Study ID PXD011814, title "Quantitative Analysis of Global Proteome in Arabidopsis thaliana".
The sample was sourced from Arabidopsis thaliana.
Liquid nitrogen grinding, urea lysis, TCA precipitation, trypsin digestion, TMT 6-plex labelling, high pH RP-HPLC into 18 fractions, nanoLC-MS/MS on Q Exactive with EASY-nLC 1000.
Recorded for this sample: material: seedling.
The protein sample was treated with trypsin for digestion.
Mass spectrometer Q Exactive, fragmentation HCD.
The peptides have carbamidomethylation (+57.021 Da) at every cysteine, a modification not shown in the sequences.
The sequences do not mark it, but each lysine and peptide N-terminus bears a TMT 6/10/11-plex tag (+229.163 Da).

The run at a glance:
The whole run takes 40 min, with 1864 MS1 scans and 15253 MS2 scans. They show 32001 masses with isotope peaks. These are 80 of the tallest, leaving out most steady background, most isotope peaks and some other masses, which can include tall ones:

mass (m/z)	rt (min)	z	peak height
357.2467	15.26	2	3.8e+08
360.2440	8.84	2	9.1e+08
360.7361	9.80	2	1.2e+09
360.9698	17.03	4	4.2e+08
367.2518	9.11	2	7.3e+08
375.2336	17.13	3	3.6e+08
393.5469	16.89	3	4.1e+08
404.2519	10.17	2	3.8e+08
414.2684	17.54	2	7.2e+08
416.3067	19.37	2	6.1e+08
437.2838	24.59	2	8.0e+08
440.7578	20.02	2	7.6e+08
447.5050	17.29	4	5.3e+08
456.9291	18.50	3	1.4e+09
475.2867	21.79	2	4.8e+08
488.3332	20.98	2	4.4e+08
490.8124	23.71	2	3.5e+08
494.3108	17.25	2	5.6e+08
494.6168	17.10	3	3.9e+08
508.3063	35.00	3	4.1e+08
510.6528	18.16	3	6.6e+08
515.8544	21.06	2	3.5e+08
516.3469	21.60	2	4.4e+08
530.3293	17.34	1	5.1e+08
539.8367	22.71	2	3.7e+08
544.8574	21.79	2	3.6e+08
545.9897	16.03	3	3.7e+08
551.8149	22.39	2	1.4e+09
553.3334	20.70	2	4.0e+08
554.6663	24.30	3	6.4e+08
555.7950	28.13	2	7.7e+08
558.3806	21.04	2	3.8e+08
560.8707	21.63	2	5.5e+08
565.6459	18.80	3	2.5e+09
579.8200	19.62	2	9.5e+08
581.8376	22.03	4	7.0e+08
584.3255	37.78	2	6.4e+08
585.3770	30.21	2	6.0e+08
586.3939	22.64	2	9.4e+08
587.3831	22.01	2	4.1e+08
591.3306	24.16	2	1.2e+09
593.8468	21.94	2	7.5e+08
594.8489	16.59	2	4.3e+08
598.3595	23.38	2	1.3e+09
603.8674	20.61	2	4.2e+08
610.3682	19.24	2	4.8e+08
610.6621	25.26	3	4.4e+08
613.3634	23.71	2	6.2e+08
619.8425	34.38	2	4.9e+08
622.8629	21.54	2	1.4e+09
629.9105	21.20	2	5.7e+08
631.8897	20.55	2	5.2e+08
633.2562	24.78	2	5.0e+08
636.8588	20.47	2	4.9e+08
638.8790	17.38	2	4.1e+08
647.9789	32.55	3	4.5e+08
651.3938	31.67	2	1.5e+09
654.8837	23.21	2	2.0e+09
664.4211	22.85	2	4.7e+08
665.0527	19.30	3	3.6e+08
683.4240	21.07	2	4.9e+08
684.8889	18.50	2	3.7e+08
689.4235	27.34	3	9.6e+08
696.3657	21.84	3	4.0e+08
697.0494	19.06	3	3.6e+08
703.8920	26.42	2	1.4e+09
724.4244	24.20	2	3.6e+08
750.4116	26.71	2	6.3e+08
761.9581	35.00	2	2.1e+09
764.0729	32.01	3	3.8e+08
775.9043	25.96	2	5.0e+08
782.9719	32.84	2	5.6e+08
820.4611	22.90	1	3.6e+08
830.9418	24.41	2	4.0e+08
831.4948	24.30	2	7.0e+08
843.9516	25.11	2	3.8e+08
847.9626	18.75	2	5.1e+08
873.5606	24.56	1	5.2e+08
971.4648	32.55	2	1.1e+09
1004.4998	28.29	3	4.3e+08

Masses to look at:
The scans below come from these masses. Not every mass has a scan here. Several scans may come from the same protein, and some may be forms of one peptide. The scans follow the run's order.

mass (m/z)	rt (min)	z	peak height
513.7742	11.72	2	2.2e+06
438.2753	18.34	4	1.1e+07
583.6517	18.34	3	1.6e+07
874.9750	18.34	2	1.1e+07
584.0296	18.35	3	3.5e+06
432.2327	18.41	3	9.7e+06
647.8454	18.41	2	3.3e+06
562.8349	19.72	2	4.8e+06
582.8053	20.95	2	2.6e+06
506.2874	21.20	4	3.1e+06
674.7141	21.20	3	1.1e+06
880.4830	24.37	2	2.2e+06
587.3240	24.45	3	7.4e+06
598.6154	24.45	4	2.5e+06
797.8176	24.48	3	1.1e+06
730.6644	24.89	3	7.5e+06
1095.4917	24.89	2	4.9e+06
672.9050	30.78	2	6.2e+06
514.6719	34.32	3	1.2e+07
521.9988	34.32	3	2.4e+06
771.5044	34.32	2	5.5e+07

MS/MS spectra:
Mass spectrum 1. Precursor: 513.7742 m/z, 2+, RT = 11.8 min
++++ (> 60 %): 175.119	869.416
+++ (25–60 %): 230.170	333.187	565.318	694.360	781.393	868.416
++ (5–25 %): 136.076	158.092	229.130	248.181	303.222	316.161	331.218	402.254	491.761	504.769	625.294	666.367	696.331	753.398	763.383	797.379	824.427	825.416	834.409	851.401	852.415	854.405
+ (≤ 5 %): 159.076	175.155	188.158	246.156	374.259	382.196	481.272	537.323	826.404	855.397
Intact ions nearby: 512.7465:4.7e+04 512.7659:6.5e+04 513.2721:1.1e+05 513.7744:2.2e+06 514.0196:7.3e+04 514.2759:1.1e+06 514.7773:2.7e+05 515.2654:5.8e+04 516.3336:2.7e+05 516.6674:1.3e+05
Assigned peaks:
136.076: immonium Y
158.092: y1-NH3
159.076: internal-SA
175.119: y1
229.130: y2-NH3
230.170: whole tag
246.156: y2
303.222: a1
316.161: y3-NH3
331.218: b1
333.187: y3
374.259: a2
402.254: b2
504.769: prec-H2O(2+)
537.323: a3
565.318: b3
625.294: y5
666.367: a4
694.360: b4
696.331: y6
753.398: a5
763.383: b5-H2O
781.393: b5
Potential peptides:
* TAYESAR, 99%

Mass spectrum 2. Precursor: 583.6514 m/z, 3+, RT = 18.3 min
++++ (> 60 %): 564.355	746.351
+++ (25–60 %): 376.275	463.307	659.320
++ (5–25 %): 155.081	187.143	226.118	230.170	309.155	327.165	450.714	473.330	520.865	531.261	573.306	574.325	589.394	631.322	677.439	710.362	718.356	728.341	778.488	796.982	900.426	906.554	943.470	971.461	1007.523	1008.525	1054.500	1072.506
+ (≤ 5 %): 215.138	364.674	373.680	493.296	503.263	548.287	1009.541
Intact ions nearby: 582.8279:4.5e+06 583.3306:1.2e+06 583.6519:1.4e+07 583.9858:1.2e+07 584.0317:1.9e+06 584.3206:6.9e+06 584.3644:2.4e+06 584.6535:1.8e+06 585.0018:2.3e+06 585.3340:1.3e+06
Assigned peaks:
155.081: internal-PG
187.143: internal-TL-CO
215.138: internal-TL
226.118: internal-PGA
230.170: whole tag
327.165: internal-PGAT
376.275: y1
463.307: y2
493.296: y8-H2O(2+)
503.263: a3
531.261: b3
564.355: y3
631.322: a4
659.320: b4
677.439: y4
718.356: a5
728.341: b5-H2O
746.351: b5
778.488: y5
900.426: b7
943.470: a8
971.461: b8
1054.500: b9-H2O
1072.506: b9
Potential peptides:
* DGEQSPGATLTSK, 99%

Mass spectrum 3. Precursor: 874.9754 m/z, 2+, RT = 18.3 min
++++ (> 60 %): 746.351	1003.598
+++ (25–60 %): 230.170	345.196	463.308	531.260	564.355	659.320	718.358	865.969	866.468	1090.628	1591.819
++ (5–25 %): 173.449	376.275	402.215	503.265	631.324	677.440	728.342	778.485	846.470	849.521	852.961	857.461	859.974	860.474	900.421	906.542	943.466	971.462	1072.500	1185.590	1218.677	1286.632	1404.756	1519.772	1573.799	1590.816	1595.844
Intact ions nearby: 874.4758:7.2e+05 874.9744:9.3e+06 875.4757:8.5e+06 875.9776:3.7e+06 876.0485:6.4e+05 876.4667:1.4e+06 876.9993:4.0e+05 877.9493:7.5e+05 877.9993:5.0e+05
The same neutral mass as scan 2, in a different charge state and at about the same time. Shared peaks include scan 2's b7, b8, b9, y1, y2, y3, y4 and y5.
Assigned peaks:
230.170: whole tag
345.196: b1
376.275: y1
402.215: b2
463.308: y2
503.265: a3
531.260: b3
564.355: y3
631.324: a4
659.320: b4
677.440: y4
718.358: a5
728.342: b5-H2O
746.351: b5
778.485: y5
849.521: y6
865.969: prec-H2O(2+)
866.468: prec-NH3(2+)
900.421: b7
906.542: y7
943.466: a8
971.462: b8
1003.598: y8
1072.500: b9
1090.628: y9
1185.590: b10
1218.677: y10
1286.632: b11
1404.756: y12
Potential peptides:
* DGEQSPGATLTSK, 99%

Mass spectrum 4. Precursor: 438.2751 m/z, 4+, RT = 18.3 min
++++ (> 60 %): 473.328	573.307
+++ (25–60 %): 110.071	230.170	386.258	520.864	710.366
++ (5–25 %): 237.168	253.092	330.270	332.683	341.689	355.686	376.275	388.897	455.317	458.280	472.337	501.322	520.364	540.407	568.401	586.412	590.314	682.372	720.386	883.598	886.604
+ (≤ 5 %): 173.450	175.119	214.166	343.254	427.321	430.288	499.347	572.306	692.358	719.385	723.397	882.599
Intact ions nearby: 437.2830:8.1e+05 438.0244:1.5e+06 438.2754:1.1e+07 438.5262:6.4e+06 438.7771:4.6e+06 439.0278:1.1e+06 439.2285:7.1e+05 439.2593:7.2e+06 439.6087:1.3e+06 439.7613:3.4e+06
Assigned peaks:
110.071: immonium H
230.170: whole tag
237.168: y2(2+)
253.092: internal-DH
343.254: b1
355.686: b4(2+)
376.275: y1
388.897: b6(3+)
430.288: a2
455.317: y2-H2O
458.280: b2
472.337: y4(2+)
473.328: y2
520.864: y5(2+)
568.401: y3-H2O
573.307: b3
586.412: y3
682.372: a4
692.358: b4-H2O
710.366: b4
Potential peptides:
* LDDHPKLPK, 99%

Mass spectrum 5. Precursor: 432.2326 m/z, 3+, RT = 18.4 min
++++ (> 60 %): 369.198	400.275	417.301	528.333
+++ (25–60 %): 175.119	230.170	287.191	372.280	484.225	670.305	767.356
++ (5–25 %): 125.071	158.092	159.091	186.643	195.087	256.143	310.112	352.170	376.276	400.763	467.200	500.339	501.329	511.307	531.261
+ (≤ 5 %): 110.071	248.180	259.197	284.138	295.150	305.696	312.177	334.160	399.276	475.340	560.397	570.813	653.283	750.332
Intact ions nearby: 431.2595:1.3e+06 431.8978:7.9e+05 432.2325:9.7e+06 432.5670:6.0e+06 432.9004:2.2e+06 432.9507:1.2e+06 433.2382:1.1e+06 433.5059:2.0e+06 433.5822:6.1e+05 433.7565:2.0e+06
Assigned peaks:
110.071: immonium H
158.092: y1-NH3
159.091: immonium W
175.119: y1
195.087: internal-GH
230.170: whole tag
256.143: internal-PW-CO
259.197: a1
284.138: internal-PW
287.191: b1
295.150: y2-NH3
310.112: internal-DGH
312.177: y2
352.170: y3-NH3
369.198: y3
372.280: a2
400.275: b2
467.200: y4-NH3
484.225: y4
500.339: a3
511.307: b3-NH3
528.333: b3
653.283: y5-NH3
670.305: y5
750.332: y6-NH3
767.356: y6
Potential peptides:
* GLQPWDGHR, 99%

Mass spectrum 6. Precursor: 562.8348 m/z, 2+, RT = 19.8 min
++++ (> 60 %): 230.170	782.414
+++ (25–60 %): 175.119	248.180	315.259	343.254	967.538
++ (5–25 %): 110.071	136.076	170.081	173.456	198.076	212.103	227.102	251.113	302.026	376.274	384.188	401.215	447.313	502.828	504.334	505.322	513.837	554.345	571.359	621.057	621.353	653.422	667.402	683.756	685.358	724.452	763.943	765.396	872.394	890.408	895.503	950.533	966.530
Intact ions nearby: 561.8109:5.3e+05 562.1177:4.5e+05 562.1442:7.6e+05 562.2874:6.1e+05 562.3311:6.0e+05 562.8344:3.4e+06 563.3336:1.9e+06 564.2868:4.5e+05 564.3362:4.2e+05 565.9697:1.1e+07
Assigned peaks:
175.119: y1
212.103: internal-PN
227.102: internal-PE
230.170: whole tag
315.259: a1
343.254: b1
384.188: y3-NH3
401.215: y3
554.345: b3
653.422: b4
685.358: y6
724.452: b5
765.396: y7-NH3
782.414: y7
950.533: b7
Potential peptides:
* LPNVAPER, 99%

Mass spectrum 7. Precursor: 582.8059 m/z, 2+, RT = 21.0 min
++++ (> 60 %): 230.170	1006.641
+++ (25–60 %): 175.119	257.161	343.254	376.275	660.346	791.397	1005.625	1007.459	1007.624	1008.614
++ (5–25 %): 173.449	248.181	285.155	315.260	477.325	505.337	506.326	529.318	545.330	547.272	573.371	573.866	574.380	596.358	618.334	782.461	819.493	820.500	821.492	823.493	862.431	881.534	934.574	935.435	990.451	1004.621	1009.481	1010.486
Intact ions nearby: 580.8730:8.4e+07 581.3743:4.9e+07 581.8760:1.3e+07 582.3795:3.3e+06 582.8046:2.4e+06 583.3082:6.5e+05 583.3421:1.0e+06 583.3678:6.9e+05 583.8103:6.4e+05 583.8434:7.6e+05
Assigned peaks:
175.119: y1
230.170: whole tag
547.272: b3
618.334: y5
660.346: b4
791.397: b5
862.431: b6
Potential peptides:
* GMELMAQR, 98%

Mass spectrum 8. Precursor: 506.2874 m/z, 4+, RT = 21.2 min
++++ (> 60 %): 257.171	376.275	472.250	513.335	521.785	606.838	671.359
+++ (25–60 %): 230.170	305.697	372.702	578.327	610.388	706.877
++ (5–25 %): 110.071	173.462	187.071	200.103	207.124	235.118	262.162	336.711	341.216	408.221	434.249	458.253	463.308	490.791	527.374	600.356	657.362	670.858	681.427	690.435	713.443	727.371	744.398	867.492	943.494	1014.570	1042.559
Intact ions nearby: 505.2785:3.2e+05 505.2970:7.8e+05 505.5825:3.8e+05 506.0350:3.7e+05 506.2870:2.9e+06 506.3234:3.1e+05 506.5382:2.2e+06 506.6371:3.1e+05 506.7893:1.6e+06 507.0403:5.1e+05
Assigned peaks:
110.071: immonium H
187.071: internal-DA
200.103: internal-AQ
207.124: internal-PH-CO
230.170: whole tag
235.118: internal-PH
257.171: y2(2+)
305.697: y3(2+)
341.216: y4(2+)
372.702: b4(2+)
376.275: y1
408.221: b5(2+)
434.249: y6(2+)
472.250: b6(2+)
490.791: y7(2+)
513.335: y2
521.785: b7(2+)
578.327: b8(2+)
606.838: b9(2+)
610.388: y3
671.359: b10(2+)
681.427: y4
706.877: b11(2+)
727.371: b4-NH3
744.398: b4
867.492: y6
943.494: b6
1014.570: a7
1042.559: b7
Potential peptides:
* RGWDAQVLGEAPHK, 99%

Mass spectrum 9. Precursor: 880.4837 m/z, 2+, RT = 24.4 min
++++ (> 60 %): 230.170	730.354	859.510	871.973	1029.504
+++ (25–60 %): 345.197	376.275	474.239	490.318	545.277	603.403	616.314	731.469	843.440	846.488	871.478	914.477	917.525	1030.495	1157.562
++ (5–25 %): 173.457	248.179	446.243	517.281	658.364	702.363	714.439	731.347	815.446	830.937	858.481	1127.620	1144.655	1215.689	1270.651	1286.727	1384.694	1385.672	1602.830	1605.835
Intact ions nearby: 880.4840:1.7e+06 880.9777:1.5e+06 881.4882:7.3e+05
Assigned peaks:
230.170: whole tag
345.197: b1
376.275: y1
446.243: a2
474.239: b2
490.318: y2
517.281: a3
545.277: b3
603.403: y3
616.314: b4
702.363: a5
714.439: y4-NH3
730.354: b5
815.446: a6
843.440: b6
846.488: y5
871.478: prec-H2O(2+)
871.973: prec-NH3(2+)
914.477: b7
917.525: y6
1029.504: b8
1127.620: y8-NH3
1144.655: y8
1157.562: b9
1215.689: y9
1270.651: b10
1286.727: y10
1384.694: b11
Potential peptides:
* DEAANLADQLNK, 99%

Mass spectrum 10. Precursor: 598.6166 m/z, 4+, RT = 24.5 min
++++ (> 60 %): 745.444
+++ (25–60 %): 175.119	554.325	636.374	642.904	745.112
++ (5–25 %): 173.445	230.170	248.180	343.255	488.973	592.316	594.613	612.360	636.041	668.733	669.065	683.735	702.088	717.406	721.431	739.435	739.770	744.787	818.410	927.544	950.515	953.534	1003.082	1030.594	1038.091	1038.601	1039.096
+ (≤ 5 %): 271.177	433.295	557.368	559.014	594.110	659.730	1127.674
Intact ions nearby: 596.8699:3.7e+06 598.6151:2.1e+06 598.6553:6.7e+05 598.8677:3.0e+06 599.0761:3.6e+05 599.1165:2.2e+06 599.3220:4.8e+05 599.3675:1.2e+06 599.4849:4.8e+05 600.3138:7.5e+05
Assigned peaks:
175.119: y1
230.170: whole tag
271.177: y2-NH3
343.255: b1
488.973: b6(3+)
554.325: b5(2+)
557.368: y5
559.014: b8(3+)
594.110: prec-H2O(4+)
612.360: b9(3+)
636.041: b10(3+)
636.374: b10(3+) iso1
642.904: y9(2+)
669.065: b11(3+)
683.735: y13(3+)
702.088: b12(3+)
717.406: y6
739.770: b13(3+)
927.544: y8
1003.082: b11(2+)
Potential peptides:
* LYKEDKPLCAVVIR, 99%

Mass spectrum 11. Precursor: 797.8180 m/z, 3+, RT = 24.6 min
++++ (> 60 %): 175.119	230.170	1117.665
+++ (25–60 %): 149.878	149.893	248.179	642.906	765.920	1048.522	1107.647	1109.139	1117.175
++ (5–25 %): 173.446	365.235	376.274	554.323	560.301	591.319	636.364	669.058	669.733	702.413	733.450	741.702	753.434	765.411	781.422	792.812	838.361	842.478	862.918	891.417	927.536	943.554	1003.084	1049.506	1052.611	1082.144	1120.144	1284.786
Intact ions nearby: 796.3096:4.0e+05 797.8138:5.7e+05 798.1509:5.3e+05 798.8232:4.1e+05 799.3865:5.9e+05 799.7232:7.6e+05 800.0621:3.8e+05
Same neutral mass as scan 10, at another charge and at about the same time. Recurring here: scan 10's b5(2+), b11(2+), y1, y8 and y9(2+).
Assigned peaks:
175.119: y1
230.170: whole tag
554.323: b5(2+)
642.906: y9(2+)
927.536: y8
943.554: y12(2+)
1003.084: b11(2+)
1052.611: b12(2+)
1107.647: b5
1109.139: b13(2+)
1284.786: y9
Potential peptides:
* LYKEDKPLCAVVIR, 90%

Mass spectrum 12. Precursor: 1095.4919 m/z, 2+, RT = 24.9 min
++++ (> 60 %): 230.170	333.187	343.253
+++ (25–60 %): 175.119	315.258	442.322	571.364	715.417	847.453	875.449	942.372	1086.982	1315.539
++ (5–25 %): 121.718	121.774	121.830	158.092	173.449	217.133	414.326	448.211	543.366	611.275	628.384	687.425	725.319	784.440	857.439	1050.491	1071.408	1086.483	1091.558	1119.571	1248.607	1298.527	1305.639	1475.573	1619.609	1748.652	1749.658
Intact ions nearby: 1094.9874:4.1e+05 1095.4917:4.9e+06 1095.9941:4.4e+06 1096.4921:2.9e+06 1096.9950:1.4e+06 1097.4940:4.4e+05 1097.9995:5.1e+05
Assigned peaks:
158.092: y1-NH3
175.119: y1
230.170: whole tag
315.258: a1
333.187: y3
343.253: b1
414.326: a2
442.322: b2
448.211: y4
543.366: a3
571.364: b3
611.275: y5
628.384: b4
687.425: a5
715.417: b5
725.319: y6
847.453: a6
857.439: b6-H2O
875.449: b6
942.372: y8
1071.408: y9
1086.483: prec-H2O(2+)
1086.982: prec-NH3(2+)
1119.571: b8
1248.607: b9
1305.639: b10
1315.539: y11
1475.573: y12
1619.609: y14
1748.652: y15
1749.658: y15 iso1
Potential peptides:
* LVEGSCPFEGCNYDSAR, 99%

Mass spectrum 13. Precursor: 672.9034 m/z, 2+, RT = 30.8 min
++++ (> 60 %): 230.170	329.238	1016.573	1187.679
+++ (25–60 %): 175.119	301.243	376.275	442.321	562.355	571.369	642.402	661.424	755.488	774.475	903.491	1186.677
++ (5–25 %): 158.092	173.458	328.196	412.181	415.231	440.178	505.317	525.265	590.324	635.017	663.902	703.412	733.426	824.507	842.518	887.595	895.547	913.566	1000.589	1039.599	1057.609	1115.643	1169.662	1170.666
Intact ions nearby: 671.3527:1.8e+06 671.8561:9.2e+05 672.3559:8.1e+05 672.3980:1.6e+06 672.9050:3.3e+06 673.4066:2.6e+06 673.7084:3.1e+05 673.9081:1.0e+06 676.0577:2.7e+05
Assigned peaks:
158.092: y1-NH3
175.119: y1
230.170: whole tag
301.243: a1
328.196: y3-NH3
329.238: b1
415.231: y4-NH3
442.321: b2
571.369: b3
590.324: y6
642.402: b4
663.902: prec-H2O(2+)
703.412: y7
755.488: b5
824.507: b6-H2O
842.518: b6
895.547: b7-H2O
903.491: y9
1000.589: b8
1016.573: y10
1039.599: b9-H2O
1057.609: b9
Potential peptides:
* VLEALSASGLR, 99%

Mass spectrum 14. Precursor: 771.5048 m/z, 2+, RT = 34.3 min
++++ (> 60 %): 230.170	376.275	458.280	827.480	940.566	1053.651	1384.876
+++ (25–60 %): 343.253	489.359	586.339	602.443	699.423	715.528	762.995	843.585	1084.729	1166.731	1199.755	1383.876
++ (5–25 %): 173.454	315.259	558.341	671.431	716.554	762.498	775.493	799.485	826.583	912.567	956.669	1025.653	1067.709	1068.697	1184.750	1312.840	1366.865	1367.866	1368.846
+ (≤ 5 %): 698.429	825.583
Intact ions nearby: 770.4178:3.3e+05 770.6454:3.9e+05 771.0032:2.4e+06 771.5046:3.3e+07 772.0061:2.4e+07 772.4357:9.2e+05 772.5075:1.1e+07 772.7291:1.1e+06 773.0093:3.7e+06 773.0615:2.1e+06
Assigned peaks:
230.170: whole tag
315.259: a1
343.253: b1
376.275: y1
458.280: b2
489.359: y2
558.341: a3
586.339: b3
602.443: y3
671.431: a4
699.423: b4
715.528: y4
762.498: prec-H2O(2+)
762.995: prec-NH3(2+)
799.485: a5
827.480: b5
843.585: y5
912.567: a6
940.566: b6
956.669: y6
1025.653: a7
1053.651: b7
1067.709: y7-NH3
1084.729: y7
1166.731: b8
1199.755: y8
Potential peptides:
* LDQLQLLIK, 99%

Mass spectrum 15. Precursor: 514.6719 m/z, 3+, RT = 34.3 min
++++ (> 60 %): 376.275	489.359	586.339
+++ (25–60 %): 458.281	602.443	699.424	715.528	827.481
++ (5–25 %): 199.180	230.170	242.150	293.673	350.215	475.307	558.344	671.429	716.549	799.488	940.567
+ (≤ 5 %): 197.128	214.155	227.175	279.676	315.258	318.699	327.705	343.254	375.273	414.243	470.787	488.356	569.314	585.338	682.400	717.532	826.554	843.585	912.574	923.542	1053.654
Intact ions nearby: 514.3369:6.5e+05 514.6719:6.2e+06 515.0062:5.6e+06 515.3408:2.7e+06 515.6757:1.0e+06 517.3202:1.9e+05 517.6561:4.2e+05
The same neutral mass as scan 14, at another charge and at about the same time. The peaks in common include scan 14's b5, b6, b7, y1, y2, y3, y4 and y5.
Assigned peaks:
199.180: internal-LL-CO
214.155: internal-QL-CO
227.175: internal-LL
230.170: whole tag
242.150: internal-QL
315.258: a1
343.254: b1
376.275: y1
458.281: b2
489.359: y2
558.344: a3
569.314: b3-NH3
586.339: b3
602.443: y3
671.429: a4
682.400: b4-NH3
699.424: b4
715.528: y4
799.488: a5
826.554: y5-NH3
827.481: b5
843.585: y5
912.574: a6
923.542: b6-NH3
940.567: b6
1053.654: b7
Potential peptides:
* LDQLQLLIK, 99%

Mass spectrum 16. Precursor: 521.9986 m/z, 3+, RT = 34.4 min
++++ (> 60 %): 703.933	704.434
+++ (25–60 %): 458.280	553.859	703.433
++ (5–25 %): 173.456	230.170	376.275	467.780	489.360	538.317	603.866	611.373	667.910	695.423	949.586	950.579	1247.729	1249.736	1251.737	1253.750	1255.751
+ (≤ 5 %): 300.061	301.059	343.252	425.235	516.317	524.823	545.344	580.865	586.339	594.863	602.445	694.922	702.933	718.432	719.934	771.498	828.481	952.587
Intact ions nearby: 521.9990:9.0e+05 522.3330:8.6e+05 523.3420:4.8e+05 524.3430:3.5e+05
Assigned peaks: none
Potential peptides: not identified

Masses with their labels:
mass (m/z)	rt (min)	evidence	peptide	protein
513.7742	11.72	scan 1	TAYESAR	At5g15810
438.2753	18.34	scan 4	LDDHPKLPK	PGM1
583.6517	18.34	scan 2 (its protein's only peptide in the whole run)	DGEQSPGATLTSK	IPMS1 (or a close relative) (rests on one peptide)
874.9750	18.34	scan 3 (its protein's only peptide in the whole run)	DGEQSPGATLTSK	IPMS1 (or a close relative) (rests on one peptide)
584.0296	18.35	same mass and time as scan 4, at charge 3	LDDHPKLPK	PGM1
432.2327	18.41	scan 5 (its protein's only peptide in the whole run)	GLQPWDGHR	At5g58770 (rests on one peptide)
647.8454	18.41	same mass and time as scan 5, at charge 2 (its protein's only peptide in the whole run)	GLQPWDGHR	At5g58770 (rests on one peptide)
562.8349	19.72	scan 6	LPNVAPER	IBR3
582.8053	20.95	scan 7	GMELMAQR	IBR3
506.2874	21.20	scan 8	RGWDAQVLGEAPHK	PGM1 (or a close relative)
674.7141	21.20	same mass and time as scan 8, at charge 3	RGWDAQVLGEAPHK	PGM1 (or a close relative)
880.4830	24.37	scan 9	DEAANLADQLNK	At4g13780
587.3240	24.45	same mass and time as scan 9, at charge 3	DEAANLADQLNK	At4g13780
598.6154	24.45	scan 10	LYKEDKPLCAVVIR	At4g13780
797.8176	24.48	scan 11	LYKEDKPLCAVVIR	At4g13780
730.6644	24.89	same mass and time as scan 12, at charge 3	LVEGSCPFEGCNYDSAR	At4g13780
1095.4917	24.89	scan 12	LVEGSCPFEGCNYDSAR	At4g13780
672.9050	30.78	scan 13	VLEALSASGLR	At5g15810 (or a close relative)
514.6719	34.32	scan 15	LDQLQLLIK	PGM1
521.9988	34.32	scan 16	not assigned	-
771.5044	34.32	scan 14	LDQLQLLIK	PGM1

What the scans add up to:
- Scans 1 and 13: 2 peptides of tRNA (guanine(26)-N(2))-dimethyltransferase 1 (At5g15810, Q9LFU5). These scans cover residues 110-116 and 124-134 of its 593 residues. 1 of the peptides could also come from a close relative.
- Scans 4, 8, 14 and 15: 3 peptides of 2,3-bisphosphoglycerate-independent phosphoglycerate mutase 1 (PGM1, O04499). These scans cover residues 9-17, 142-150 and 222-235 of its 557 residues. 1 of the peptides could also come from a close relative.
- Scans 6 and 7: 2 peptides of Probable acyl-CoA dehydrogenase IBR3 (IBR3, Q8RWZ3). These scans cover residues 136-143 and 695-702 of its 824 residues.
- Scans 9, 10, 11 and 12: 3 peptides of Methionine--tRNA ligase, cytoplasmic (At4g13780, Q9SVN5). These scans cover residues 153-169, 489-502 and 594-605 of its 797 residues.